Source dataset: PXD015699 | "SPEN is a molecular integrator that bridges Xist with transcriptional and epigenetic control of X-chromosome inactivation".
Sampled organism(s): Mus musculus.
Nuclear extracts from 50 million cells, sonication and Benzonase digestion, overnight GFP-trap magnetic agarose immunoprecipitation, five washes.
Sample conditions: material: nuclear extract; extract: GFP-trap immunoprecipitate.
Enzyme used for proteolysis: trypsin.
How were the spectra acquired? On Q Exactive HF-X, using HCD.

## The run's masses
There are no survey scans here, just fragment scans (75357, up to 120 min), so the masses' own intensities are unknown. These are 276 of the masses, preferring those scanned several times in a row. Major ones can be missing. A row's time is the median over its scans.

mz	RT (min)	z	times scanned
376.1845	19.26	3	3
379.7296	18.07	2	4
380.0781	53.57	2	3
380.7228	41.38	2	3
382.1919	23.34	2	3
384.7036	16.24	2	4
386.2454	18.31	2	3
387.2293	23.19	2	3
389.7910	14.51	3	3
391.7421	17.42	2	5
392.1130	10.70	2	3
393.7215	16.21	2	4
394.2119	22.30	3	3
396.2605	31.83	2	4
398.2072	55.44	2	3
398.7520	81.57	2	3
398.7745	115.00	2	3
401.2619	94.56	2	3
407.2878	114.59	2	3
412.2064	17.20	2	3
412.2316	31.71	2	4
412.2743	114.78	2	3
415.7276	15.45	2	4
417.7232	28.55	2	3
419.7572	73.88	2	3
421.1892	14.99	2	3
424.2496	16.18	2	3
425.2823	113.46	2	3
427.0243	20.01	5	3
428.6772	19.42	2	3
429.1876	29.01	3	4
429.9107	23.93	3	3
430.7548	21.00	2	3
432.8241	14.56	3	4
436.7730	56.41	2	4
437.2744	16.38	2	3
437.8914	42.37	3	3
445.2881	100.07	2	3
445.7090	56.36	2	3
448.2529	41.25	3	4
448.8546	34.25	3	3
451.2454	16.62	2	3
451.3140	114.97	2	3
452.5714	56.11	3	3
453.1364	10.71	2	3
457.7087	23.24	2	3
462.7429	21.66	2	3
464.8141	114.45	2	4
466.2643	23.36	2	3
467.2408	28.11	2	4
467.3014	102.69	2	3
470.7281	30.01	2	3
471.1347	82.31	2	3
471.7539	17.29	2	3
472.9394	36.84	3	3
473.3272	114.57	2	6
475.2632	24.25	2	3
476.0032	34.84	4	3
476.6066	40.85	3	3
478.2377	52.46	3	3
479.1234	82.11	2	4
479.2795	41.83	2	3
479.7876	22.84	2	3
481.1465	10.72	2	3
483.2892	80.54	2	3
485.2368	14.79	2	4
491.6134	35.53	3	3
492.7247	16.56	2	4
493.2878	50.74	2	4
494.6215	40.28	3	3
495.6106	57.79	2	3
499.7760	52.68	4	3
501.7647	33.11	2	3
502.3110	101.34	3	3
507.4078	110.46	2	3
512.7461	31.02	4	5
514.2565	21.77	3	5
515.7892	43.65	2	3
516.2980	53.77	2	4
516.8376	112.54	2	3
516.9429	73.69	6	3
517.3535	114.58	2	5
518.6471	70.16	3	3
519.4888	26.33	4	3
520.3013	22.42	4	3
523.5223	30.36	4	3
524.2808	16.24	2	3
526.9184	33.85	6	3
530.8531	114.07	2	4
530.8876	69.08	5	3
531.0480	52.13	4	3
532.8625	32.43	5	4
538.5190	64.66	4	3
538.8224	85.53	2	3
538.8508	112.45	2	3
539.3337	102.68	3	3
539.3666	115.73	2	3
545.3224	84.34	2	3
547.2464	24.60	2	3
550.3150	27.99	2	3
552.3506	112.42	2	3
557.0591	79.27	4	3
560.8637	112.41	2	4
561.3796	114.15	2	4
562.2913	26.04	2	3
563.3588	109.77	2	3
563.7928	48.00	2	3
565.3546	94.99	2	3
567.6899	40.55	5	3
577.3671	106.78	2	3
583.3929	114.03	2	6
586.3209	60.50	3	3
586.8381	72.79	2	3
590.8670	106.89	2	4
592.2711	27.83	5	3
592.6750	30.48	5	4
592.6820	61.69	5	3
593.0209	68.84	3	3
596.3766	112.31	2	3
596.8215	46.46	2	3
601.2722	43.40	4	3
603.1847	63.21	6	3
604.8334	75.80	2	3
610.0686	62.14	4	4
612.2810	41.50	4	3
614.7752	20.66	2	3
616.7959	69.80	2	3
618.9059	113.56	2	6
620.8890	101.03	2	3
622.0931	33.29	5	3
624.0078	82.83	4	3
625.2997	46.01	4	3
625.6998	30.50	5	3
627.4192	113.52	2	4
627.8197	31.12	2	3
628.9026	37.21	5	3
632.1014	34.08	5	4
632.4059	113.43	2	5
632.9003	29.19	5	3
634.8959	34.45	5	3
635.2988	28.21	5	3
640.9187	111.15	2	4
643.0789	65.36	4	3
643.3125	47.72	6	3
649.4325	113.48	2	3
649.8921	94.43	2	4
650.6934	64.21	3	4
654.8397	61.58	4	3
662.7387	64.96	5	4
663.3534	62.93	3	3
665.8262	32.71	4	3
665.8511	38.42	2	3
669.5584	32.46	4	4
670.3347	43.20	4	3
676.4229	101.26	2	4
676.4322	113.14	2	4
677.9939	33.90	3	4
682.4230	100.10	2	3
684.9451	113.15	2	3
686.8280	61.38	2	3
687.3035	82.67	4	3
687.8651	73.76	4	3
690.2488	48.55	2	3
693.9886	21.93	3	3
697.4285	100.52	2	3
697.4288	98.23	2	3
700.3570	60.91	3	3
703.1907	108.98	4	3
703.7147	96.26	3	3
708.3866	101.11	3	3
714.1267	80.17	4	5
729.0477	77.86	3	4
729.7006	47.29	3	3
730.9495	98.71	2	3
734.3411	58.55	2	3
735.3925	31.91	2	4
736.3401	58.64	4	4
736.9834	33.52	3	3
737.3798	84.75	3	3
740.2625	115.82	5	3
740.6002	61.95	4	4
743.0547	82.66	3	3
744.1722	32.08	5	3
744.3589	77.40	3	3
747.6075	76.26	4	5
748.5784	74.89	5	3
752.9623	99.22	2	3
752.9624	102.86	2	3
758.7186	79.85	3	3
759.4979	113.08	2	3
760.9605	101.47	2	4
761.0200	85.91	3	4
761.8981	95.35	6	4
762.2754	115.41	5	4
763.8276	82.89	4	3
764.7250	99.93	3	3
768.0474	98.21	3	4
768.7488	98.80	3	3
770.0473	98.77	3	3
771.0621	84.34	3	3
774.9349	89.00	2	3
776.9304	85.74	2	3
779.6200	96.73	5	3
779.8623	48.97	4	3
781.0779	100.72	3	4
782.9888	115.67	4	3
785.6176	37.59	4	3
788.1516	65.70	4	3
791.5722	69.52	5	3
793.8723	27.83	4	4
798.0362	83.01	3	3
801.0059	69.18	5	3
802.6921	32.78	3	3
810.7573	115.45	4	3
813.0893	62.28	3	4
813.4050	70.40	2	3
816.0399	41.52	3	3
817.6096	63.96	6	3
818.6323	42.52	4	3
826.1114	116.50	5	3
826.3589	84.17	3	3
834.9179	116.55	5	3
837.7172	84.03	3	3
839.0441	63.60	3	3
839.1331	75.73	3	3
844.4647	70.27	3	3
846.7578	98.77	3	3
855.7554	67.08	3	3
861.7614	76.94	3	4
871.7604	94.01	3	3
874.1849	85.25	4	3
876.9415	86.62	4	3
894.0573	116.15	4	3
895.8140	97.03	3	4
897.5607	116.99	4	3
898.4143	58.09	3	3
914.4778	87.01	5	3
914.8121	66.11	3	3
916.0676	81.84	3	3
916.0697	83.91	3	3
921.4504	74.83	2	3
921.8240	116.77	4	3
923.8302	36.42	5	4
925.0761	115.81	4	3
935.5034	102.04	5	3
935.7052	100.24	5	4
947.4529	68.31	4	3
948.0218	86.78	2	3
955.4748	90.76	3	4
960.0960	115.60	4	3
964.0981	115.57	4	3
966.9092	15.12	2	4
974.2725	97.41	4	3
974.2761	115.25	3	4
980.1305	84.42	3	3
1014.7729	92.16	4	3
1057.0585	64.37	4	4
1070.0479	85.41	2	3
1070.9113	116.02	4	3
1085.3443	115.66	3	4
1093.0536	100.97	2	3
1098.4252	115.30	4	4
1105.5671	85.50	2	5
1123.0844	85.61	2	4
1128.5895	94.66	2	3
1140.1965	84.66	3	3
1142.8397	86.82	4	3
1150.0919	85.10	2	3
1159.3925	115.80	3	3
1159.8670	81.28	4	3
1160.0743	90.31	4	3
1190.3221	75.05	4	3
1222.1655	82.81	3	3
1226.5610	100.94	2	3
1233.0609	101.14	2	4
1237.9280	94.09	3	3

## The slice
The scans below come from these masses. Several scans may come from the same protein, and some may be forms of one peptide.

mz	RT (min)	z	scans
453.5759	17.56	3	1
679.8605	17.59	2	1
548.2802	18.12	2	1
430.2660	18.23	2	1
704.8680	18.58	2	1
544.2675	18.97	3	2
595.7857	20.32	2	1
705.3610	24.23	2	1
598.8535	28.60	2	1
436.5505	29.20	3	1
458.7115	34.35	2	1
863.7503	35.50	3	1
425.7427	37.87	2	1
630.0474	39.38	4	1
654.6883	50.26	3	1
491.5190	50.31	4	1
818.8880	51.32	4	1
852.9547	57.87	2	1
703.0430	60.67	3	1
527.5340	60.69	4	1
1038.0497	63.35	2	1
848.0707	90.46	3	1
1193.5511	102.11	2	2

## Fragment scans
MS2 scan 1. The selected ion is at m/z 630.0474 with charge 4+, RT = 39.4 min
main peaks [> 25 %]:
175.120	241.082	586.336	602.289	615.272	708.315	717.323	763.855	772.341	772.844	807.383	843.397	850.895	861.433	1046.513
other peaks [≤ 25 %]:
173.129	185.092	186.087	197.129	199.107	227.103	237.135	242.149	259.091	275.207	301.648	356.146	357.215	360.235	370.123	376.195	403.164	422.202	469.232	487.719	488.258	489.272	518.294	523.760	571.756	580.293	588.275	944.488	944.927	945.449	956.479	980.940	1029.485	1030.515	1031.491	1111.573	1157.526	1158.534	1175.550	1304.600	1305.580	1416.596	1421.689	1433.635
Assignment: IKDMPEELQEEEGQEDVNEKK
Chance of being right: 99%
Lower-ranked matches: none in contention
Assigned peaks: 275.207: y2, 518.294: y4, 861.433: y7, 1046.513: y9, 523.760: y9²⁺, 1175.550: y10, 588.275: y10²⁺, 1304.600: y11, 1433.635: y12, 717.323: y12²⁺, 357.215: b3, 488.258: b4, 843.397: b7, 422.202: b7²⁺, 956.479: b8, 1029.485: y9-NH3, 1157.526: y10-H2O, 1158.534: y10-NH3, 1416.596: y12-NH3, 708.315: y12-H2O²⁺, 772.341: y13-H2O²⁺, 772.844: y13-NH3²⁺, 356.146: internal-PEE, 469.232: internal-PEEL

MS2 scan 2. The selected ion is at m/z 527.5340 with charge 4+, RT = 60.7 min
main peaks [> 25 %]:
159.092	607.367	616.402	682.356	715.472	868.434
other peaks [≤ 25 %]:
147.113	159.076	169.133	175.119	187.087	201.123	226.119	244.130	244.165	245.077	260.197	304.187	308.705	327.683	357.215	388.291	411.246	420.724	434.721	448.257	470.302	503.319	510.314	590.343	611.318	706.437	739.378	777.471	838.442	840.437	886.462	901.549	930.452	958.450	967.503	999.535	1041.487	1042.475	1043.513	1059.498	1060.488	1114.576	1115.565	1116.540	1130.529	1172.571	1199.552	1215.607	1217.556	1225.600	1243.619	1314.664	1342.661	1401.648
Assignment: SAEDLLERSDTLAVPVHVR
Chance of being right: 90%
Lower-ranked matches: none in contention
Assigned peaks: 175.119: y1, 411.246: y3, 510.314: y4, 607.367: y5, 304.187: y5²⁺, 706.437: y6, 777.471: y7, 159.076: b2, 1217.556: b11, 590.343: y5-NH3, 1199.552: b11-H2O

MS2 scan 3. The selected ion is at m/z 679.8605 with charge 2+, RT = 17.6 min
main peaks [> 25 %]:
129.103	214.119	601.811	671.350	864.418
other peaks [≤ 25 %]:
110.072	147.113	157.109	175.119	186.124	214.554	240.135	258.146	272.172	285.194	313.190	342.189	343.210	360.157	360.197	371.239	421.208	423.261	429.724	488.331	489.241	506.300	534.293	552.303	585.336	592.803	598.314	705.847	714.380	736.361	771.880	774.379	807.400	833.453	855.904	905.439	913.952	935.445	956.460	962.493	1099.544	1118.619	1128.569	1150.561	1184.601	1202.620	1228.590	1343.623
Assignment: VSRIEEREQGR
Chance of being right: 99%
Lower-ranked matches: none in contention
Assigned peaks: 175.119: y1, 360.197: y3, 489.241: y4, 774.379: y6, 343.210: b3, 585.336: b5, 714.380: b6, 1184.601: b10, 592.803: b10²⁺, 157.109: y1-H2O, 342.189: y3-H2O, 671.350: precursor-NH3²⁺

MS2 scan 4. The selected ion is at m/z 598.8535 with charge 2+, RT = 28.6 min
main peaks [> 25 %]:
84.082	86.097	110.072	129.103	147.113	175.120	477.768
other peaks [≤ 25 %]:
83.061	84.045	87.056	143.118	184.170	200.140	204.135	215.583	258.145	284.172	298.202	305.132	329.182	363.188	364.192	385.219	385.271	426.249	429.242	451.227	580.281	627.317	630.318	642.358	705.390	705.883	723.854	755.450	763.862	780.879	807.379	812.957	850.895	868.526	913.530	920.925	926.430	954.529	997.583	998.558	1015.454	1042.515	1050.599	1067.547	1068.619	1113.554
Assignment: KAELIGSLTHK
Chance of being right: 99%
Lower-ranked matches: none in contention
Assigned peaks: 147.113: y1, 284.172: y2, 385.219: y3, 642.358: y6, 755.450: y7, 868.526: y8, 1068.619: y10, 200.140: b2, 329.182: b3, 913.530: b9, 1050.599: b10, 129.103: y1-H2O, 426.249: y8-NH3²⁺, 258.145: internal-IGS, 84.045: imm E-H2O, 84.082: imm K-NH3, 86.097: imm L/I, 110.072: imm H

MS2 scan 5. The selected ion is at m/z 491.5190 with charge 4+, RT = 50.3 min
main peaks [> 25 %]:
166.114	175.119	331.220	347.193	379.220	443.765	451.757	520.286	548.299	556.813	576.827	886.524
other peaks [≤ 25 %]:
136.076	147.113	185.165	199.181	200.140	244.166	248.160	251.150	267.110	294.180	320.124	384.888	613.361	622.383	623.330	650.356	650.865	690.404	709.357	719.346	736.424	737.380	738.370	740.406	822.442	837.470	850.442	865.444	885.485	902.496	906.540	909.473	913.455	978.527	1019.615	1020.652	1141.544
Assignment: TRSAFSSLQNIPESLRR with an M+1 precursor
Chance of being right: 85%
Lower-ranked matches: something unlisted (15%)
Assigned peaks: 175.119: y1, 331.220: y2, 166.114: y2²⁺, 379.220: y6²⁺, 556.813: y9²⁺, 850.442: b8, 740.406: y6-NH3, 548.299: y9-NH3²⁺, 719.346: b7-H2O, 822.442: a8

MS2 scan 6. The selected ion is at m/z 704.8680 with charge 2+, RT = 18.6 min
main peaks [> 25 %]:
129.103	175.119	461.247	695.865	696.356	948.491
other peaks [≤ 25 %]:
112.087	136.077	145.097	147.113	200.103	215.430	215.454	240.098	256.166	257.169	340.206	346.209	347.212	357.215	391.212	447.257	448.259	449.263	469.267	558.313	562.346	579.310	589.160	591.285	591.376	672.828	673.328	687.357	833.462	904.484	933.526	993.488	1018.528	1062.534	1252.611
Assignment: AYRNSIKDAQSR
Chance of being right: 90%
Lower-ranked matches: none in contention
Assigned peaks: 175.119: y1, 461.247: y4, 904.484: y8, 1018.528: y9, 391.212: b3, 833.462: b7, 948.491: b8, 579.310: y10-NH3²⁺, 687.357: b6-H2O, 695.865: precursor-H2O²⁺, 696.356: precursor-NH3²⁺, 200.103: internal-AQ, 357.215: internal-IKD, 112.087: imm R-NH3, 136.077: imm Y

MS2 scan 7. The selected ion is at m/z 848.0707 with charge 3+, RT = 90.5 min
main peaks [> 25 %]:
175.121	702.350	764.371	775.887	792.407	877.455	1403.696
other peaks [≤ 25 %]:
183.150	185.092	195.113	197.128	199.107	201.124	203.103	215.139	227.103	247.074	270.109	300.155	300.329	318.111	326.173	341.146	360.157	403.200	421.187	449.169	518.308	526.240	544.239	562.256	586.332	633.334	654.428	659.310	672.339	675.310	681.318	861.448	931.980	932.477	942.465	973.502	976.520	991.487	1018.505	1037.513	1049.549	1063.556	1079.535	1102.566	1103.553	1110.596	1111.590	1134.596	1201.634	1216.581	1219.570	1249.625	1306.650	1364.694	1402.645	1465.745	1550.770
Assignment: TTMDLMEGLFPGDASVLMDSGAKR
Chance of being right: 99%
Lower-ranked matches: none in contention
Assigned peaks: 175.121: y1, 518.308: y5, 633.334: y6, 764.371: y7, 877.455: y8, 976.520: y9, 1063.556: y10, 1134.596: y11, 1249.625: y12, 1306.650: y13, 1403.696: y14, 702.350: y14²⁺, 1550.770: y15, 775.887: y15²⁺, 203.103: b2, 449.169: b4, 562.256: b5, 185.092: b2-H2O, 544.239: b5-H2O, 247.074: internal-MD, 270.109: internal-PGD, 300.155: internal-EGL, 318.111: internal-MEG, 341.146: internal-PGDA, 360.157: internal-MDL

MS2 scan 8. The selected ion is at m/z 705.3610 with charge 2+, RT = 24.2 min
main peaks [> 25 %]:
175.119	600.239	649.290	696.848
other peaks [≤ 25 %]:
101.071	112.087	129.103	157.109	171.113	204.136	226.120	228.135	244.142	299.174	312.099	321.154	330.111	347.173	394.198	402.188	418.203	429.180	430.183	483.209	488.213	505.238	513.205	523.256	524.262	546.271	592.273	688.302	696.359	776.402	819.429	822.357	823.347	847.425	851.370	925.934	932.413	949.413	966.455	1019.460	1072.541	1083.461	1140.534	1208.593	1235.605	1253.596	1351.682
Assignment: RLSSSSSAAPQYR
Chance of being right: 99%
Lower-ranked matches: none in contention
Assigned peaks: 175.119: y1, 966.455: y9, 1140.534: y11, 1253.596: y12, 776.402: b8, 847.425: b9, 1072.541: b11, 1235.605: b12, 157.109: y1-H2O, 321.154: y2-NH3, 546.271: y4-NH3, 819.429: a9, 696.359: precursor-H2O²⁺, 696.848: precursor-NH3²⁺, 101.071: imm Q, 112.087: imm R-NH3

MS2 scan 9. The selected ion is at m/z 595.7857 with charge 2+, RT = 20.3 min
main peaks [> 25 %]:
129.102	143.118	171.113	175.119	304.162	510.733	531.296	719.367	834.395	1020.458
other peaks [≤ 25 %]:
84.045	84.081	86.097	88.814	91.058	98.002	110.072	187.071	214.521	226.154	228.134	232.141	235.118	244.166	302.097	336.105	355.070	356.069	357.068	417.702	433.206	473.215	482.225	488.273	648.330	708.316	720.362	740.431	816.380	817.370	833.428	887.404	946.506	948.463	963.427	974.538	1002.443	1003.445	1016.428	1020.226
Assignment: GLGEDASKEER
Chance of being right: 99%
Lower-ranked matches: none in contention
Assigned peaks: 175.119: y1, 304.162: y2, 433.206: y3, 648.330: y5, 719.367: y6, 834.395: y7, 417.702: y7²⁺, 482.225: y8²⁺, 1020.458: y9, 510.733: y9²⁺, 171.113: b2, 228.134: b3, 887.404: b9, 816.380: y7-H2O, 817.370: y7-NH3, 473.215: y8-H2O²⁺, 1002.443: y9-H2O, 143.118: a2, 187.071: internal-GE, 302.097: internal-GED, 84.045: imm E-H2O, 84.081: imm K-NH3, 86.097: imm L/I, 1003.445: y9-H2O isotope
Probably mixed in: KSPHPQSALPK, charge 2, m/z 595.34; its peaks: 244.166: y2, 740.431: y7, 833.428: b8, 946.506: b9, 974.538: y9

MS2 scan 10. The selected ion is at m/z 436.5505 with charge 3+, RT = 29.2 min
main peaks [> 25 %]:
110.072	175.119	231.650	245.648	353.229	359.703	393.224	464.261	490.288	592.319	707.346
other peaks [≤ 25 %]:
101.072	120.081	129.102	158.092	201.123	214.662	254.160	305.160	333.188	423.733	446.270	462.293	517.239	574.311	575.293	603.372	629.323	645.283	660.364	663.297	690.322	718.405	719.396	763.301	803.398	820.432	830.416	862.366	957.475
Assignment: ERSGSMDVISAR
Chance of being right: 90%
Lower-ranked matches: none in contention
Assigned peaks: 175.119: y1, 333.188: y3, 446.270: y4, 660.364: y6, 517.239: b5, 763.301: b7, 862.366: b8, 158.092: y1-NH3
Probably mixed in: RPVHLDQAAFR, charge 3, m/z 437.24; its peaks: 254.160: b2, 353.229: b3, 393.224: y3, 464.261: y4, 490.288: b4, 592.319: y5, 603.372: b5, 707.346: y6, 820.432: y7

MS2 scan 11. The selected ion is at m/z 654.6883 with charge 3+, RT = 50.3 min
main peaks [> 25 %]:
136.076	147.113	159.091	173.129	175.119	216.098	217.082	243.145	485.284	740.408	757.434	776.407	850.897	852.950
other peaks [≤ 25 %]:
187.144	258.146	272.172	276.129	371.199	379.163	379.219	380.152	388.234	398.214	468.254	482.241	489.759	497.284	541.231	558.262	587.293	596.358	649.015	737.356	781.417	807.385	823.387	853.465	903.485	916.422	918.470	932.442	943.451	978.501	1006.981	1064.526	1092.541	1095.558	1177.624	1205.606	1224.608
Assignment: TRSAFSSLQNIPESLRR
Chance of being right: 90%
Lower-ranked matches: none in contention
Assigned peaks: 175.119: y1, 757.434: y6, 379.219: y6²⁺, 852.950: y15²⁺, 737.356: b7, 978.501: b9, 489.759: b9²⁺, 1092.541: b10, 740.408: y6-NH3, 398.214: b4-H2O, 649.015: precursor-NH3³⁺

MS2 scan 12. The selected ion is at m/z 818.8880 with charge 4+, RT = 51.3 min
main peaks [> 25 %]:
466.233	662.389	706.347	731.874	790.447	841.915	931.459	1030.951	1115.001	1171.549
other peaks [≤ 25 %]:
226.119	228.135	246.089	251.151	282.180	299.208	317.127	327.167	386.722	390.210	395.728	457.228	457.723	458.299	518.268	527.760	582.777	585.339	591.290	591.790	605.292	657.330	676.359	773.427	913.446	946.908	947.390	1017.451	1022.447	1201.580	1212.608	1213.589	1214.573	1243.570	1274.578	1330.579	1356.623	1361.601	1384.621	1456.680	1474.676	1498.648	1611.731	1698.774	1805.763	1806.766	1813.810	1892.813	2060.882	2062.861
Assignment: no reliable match

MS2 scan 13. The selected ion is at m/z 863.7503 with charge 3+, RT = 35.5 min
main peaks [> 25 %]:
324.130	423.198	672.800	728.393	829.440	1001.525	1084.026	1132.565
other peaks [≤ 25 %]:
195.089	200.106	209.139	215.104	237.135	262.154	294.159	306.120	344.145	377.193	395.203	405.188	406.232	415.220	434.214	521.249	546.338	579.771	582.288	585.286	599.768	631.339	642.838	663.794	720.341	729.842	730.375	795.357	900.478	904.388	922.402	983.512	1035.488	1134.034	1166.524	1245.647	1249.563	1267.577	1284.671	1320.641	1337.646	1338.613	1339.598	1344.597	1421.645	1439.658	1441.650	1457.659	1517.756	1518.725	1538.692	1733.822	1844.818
Assignment: EGHVPGAAHSEGSQIMTATPPQTSAK
Chance of being right: 99%
Lower-ranked matches: none in contention
Assigned peaks: 406.232: y4, 631.339: y6, 728.393: y7, 829.440: y8, 415.220: y8²⁺, 900.478: y9, 1001.525: y10, 1132.565: y11, 1245.647: y12, 1517.756: y15, 1733.822: y17, 1035.488: y21²⁺, 1084.026: y22²⁺, 324.130: b3, 423.198: b4, 1344.597: b14, 672.800: b14²⁺, 983.512: y10-H2O, 306.120: b3-H2O, 405.188: b4-H2O, 599.768: b13-H2O²⁺, 663.794: b14-H2O²⁺, 1439.658: b15-H2O, 720.341: b15-H2O²⁺, 1844.818: b19-NH3, 1134.034: b23-H2O²⁺, 395.203: a4, 195.089: internal-GH, 209.139: internal-HV-CO, 237.135: internal-HV, 434.214: internal-PGAAH, 521.249: internal-PGAAHS, 582.288: internal-PPQTSA

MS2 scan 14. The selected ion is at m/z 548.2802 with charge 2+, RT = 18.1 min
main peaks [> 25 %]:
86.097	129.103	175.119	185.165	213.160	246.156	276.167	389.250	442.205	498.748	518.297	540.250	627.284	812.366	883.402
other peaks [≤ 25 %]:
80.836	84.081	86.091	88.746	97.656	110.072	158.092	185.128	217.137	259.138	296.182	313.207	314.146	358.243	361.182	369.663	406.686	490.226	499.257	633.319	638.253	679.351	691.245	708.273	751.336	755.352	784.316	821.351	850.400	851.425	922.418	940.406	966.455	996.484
Assignment: VLAGQHEDAR
Chance of being right: 99%
Lower-ranked matches: none in contention
Assigned peaks: 175.119: y1, 246.156: y2, 361.182: y3, 490.226: y4, 627.284: y5, 314.146: y5²⁺, 812.366: y7, 406.686: y7²⁺, 883.402: y8, 442.205: y8²⁺, 996.484: y9, 498.748: y9²⁺, 213.160: b2, 850.400: b8, 158.092: y1-NH3, 369.663: y6-NH3²⁺, 185.165: a2, 185.128: internal-LA, 86.097: imm L/I, 110.072: imm H

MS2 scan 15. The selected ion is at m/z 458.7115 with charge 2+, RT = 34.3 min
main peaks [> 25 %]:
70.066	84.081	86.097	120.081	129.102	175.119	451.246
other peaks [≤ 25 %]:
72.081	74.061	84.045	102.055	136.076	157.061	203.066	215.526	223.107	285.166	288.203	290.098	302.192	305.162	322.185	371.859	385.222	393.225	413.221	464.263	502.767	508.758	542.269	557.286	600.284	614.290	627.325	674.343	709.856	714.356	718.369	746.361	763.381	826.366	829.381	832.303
Assignment: SDSYAAFR
Chance of being right: 99%
Lower-ranked matches: none in contention
Assigned peaks: 175.119: y1, 322.185: y2, 393.225: y3, 464.263: y4, 627.325: y5, 714.356: y6, 829.381: y7, 203.066: b2, 290.098: b3, 305.162: y2-NH3, 120.081: imm F, 136.076: imm Y

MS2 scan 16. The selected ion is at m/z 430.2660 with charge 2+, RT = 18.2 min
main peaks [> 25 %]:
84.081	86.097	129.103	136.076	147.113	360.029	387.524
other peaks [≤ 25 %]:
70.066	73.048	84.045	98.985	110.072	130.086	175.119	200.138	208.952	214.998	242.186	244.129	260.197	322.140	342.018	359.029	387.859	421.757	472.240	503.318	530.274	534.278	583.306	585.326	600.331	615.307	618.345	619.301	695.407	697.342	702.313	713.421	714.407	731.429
Assignment: KLDDKIK
Chance of being right: 99%
Lower-ranked matches: none in contention
Assigned peaks: 147.113: y1, 260.197: y2, 503.318: y4, 618.345: y5, 731.429: y6, 242.186: b2, 472.240: b4, 600.331: b5, 713.421: b6, 129.103: y1-H2O, 130.086: y1-NH3, 714.407: y6-NH3, 583.306: b5-NH3, 695.407: b6-H2O, 421.757: precursor-NH3²⁺, 84.081: imm K-NH3, 86.097: imm L/I

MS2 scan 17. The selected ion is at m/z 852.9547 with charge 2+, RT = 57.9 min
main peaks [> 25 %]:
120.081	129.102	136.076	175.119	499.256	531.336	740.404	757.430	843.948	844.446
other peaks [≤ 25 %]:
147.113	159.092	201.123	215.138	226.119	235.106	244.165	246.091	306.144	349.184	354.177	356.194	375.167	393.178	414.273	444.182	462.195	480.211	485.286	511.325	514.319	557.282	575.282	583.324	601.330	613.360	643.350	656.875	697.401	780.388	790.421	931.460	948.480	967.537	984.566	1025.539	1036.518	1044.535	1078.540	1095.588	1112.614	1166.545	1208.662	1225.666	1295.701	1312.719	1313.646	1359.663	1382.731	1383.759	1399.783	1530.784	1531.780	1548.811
Compared with scan 11, the neutral mass is about 257.15 Da lighter. Recurring here: scan 11's y1 and y6. Moved by the same mass: that scan's b7 to 480.211 (b5 here).
Assignment: SAFSSLQNIPESLRR
Chance of being right: 99%
Lower-ranked matches: none in contention
Assigned peaks: 175.119: y1, 531.336: y4, 757.430: y6, 984.566: y8, 1112.614: y9, 613.360: y10²⁺, 1312.719: y11, 656.875: y11²⁺, 1399.783: y12, 306.144: b3, 393.178: b4, 480.211: b5, 948.480: b9, 1530.784: b14, 514.319: y4-NH3, 643.350: y5-NH3, 740.404: y6-NH3, 967.537: y8-NH3, 1095.588: y9-NH3, 1208.662: y10-NH3, 1295.701: y11-NH3, 1382.731: y12-NH3, 375.167: b4-H2O, 462.195: b5-H2O, 575.282: b6-H2O, 931.460: b9-NH3, 843.948: precursor-H2O²⁺, 844.446: precursor-NH3²⁺, 201.123: internal-SL, 235.106: internal-FS, 356.194: internal-LQN, 583.324: internal-PESLR, 120.081: imm F, 1531.780: b14 isotope

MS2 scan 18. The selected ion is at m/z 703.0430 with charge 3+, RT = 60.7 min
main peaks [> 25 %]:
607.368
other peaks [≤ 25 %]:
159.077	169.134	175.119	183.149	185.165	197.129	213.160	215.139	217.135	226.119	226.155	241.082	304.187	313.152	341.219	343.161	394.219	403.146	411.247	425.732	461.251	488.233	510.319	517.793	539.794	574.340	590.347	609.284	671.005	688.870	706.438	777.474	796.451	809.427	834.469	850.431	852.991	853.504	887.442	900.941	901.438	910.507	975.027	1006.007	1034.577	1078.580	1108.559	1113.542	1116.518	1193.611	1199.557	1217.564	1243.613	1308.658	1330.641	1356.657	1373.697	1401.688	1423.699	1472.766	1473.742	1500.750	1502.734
The same neutral mass as scan 2, at another charge and at about the same time. The peaks in common include that scan's b11, y1, y3, y4, y5, y5²⁺, y6 and y7.
Assignment: SAEDLLERSDTLAVPVHVR
Chance of being right: 99%
Lower-ranked matches: none in contention
Assigned peaks: 175.119: y1, 411.247: y3, 510.319: y4, 607.368: y5, 304.187: y5²⁺, 706.438: y6, 777.474: y7, 796.451: y14²⁺, 852.991: y15²⁺, 910.507: y16²⁺, 975.027: y17²⁺, 159.077: b2, 403.146: b4, 1116.518: b10, 1217.564: b11, 609.284: b11²⁺, 1330.641: b12, 1401.688: b13, 1500.750: b14, 394.219: y3-NH3, 590.347: y5-NH3, 1199.557: b11-H2O, 1373.697: a13, 1472.766: a14, 169.134: internal-VP-CO, 197.129: internal-VP, 215.139: internal-TL
Probably mixed in: KPGYHAPVALLNDIPQSTEQYDPFAEHRPPK, charge 5, m/z 703.96; its peaks: 226.155: b2, 341.219: y3, 1034.577: b10, 1078.580: y9, 1193.611: y10

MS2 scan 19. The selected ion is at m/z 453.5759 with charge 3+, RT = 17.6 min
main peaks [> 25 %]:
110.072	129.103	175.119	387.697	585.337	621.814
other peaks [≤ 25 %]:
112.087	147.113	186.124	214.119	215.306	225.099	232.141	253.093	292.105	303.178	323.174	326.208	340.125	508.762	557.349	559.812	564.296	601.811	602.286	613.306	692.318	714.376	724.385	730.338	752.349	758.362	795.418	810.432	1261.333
The same neutral mass as scan 3, in a different charge state and at about the same time. Shared peaks include that scan's b5, b6 and y1.
Assignment: VSRIEEREQGR
Chance of being right: 99%
Lower-ranked matches: none in contention
Assigned peaks: 175.119: y1, 232.141: y2, 323.174: y5²⁺, 387.697: y6²⁺, 508.762: y8²⁺, 585.337: b5, 714.376: b6, 564.296: b9²⁺, 621.814: y10-NH3²⁺, 112.087: imm R-NH3

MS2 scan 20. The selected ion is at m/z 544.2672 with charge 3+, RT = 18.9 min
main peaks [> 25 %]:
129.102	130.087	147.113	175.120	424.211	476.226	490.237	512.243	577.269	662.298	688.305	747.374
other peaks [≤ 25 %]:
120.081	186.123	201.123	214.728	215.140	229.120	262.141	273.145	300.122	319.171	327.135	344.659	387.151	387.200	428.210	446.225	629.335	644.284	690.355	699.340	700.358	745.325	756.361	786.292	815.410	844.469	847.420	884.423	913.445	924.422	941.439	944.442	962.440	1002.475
Assignment: VEREGQGQGLSGNSGR
Chance of being right: 99%
Lower-ranked matches: none in contention
Assigned peaks: 175.120: y1, 319.171: y3, 490.237: y5, 577.269: y6, 690.355: y7, 747.374: y8, 229.120: b2, 699.340: b6, 756.361: b7, 884.423: b8, 941.439: b9, 924.422: b9-NH3, 201.123: a2, 913.445: a9

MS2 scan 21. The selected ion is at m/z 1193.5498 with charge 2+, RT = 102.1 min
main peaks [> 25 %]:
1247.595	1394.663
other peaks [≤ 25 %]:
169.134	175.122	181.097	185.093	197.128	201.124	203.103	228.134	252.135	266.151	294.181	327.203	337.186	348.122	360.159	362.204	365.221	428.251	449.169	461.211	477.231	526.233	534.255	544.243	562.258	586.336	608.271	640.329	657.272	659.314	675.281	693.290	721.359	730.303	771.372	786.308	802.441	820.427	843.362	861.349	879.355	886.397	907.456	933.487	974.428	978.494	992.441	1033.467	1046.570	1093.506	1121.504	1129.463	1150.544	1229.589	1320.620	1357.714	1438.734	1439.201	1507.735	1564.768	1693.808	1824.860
Relative to scan 7, this peptide measures about 156.11 Da lighter. Recurring here: that scan's b2, b4 and b5. Shifted by that mass: scan 7's y5 to 362.204 (y4 here), y6 to 477.231 (y5 here), y7 to 608.271 (y6 here), y8 to 721.359 (y7 here), y9 to 820.427 (y8 here).
Assignment: TTMDLMEGLFPGDASVLMDSGAK
Chance of being right: 99%
Lower-ranked matches: none in contention
Assigned peaks: 362.204: y4, 477.231: y5, 608.271: y6, 721.359: y7, 820.427: y8, 907.456: y9, 978.494: y10, 1093.506: y11, 1150.544: y12, 1247.595: y13, 1394.663: y14, 1507.735: y15, 1564.768: y16, 1693.808: y17, 1824.860: y18, 203.103: b2, 449.169: b4, 562.258: b5, 693.290: b6, 879.355: b8, 992.441: b9, 201.124: y2-NH3, 1229.589: y13-H2O, 185.093: b2-H2O, 544.243: b5-H2O, 675.281: b6-H2O, 861.349: b8-H2O, 974.428: b9-H2O, 1121.504: b10-H2O, 348.122: internal-TMD, 360.159: internal-MDL, 461.211: internal-TMDL

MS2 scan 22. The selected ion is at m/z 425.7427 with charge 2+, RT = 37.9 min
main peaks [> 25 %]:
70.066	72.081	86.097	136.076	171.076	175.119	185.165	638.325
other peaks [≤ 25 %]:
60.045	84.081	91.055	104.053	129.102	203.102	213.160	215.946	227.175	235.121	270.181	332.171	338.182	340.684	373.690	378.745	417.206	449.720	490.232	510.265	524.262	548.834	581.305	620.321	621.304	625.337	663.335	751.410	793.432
Assignment: VLGATSFR
Chance of being right: 99%
Lower-ranked matches: none in contention
Assigned peaks: 175.119: y1, 510.265: y4, 581.305: y5, 638.325: y6, 751.410: y7, 213.160: b2, 270.181: b3, 620.321: y6-H2O, 621.304: y6-NH3, 185.165: a2, 60.045: imm S, 72.081: imm V, 86.097: imm L/I

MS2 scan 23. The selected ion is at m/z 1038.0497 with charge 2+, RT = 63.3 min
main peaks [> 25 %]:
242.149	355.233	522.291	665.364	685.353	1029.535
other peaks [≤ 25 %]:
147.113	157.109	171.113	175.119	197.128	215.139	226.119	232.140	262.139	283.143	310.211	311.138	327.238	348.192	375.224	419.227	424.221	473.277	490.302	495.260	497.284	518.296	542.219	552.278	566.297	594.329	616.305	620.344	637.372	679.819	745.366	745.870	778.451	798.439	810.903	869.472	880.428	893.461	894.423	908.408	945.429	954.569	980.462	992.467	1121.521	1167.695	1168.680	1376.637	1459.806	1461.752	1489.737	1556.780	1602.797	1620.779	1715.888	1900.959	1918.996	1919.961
Assignment: RGVSSEYEVNPSALLLQGR
Chance of being right: 99%
Lower-ranked matches: none in contention
Assigned peaks: 175.119: y1, 232.140: y2, 473.277: y4, 954.569: y9, 1167.695: y11, 1459.806: y13, 1918.996: y18, 616.305: b6, 908.408: b8, 1121.521: b10, 1376.637: b13, 1489.737: b14, 745.366: b14²⁺, 1602.797: b15, 1715.888: b16, 1900.959: b18, 157.109: y1-H2O, 679.819: b13-H2O²⁺, 1029.535: precursor-NH3²⁺, 355.233: internal-LLQ, 745.870: b14²⁺ isotope

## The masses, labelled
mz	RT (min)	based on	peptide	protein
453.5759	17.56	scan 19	VSRIEEREQGR	Shroom3
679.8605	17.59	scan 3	VSRIEEREQGR	Shroom3
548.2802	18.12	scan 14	VLAGQHEDAR	Shroom3
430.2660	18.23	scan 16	KLDDKIK	Shroom3
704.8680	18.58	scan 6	AYRNSIKDAQSR	Shroom3
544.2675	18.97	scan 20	VEREGQGQGLSGNSGR	Shroom3
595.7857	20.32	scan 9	GLGEDASKEER	Shroom3
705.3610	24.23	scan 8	RLSSSSSAAPQYR	Shroom3
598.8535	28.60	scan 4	KAELIGSLTHK	Shroom3
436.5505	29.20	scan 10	ERSGSMDVISAR	Shroom3
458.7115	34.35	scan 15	SDSYAAFR	Shroom3
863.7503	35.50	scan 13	EGHVPGAAHSEGSQIMTATPPQTSAK	Shroom3
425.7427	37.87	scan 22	VLGATSFR	Shroom3
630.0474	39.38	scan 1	IKDMPEELQEEEGQEDVNEKK	Shroom3
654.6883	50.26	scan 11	TRSAFSSLQNIPESLRR	Shroom3
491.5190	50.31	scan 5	TRSAFSSLQNIPESLRR with an M+1 precursor	Shroom3
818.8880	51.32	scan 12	unknown	-
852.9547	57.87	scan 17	SAFSSLQNIPESLRR	Shroom3
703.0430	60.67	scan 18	SAEDLLERSDTLAVPVHVR	Shroom3
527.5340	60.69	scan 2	SAEDLLERSDTLAVPVHVR	Shroom3
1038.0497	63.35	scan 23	RGVSSEYEVNPSALLLQGR	Shroom3
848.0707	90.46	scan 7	TTMDLMEGLFPGDASVLMDSGAKR	Shroom3
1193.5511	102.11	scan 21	TTMDLMEGLFPGDASVLMDSGAK	Shroom3

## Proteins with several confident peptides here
- Scans 1, 2, 3, 4, 5, 6, 7, 8, 9, 10, 11, 13, 14, 15, 16, 17, 18, 19, 20, 21, 22 and 23: 19 peptides of Protein Shroom3 (Shroom3, Q9QXN0). These scans cover residues 281-292, 315-333, 389-396, 641-673, 753-765, 775-785, 922-941, 1219-1237, 1571-1596, 1684-1707, 1753-1783, 1854-1864, 1873-1882 and 1927-1933 of its 1986 residues.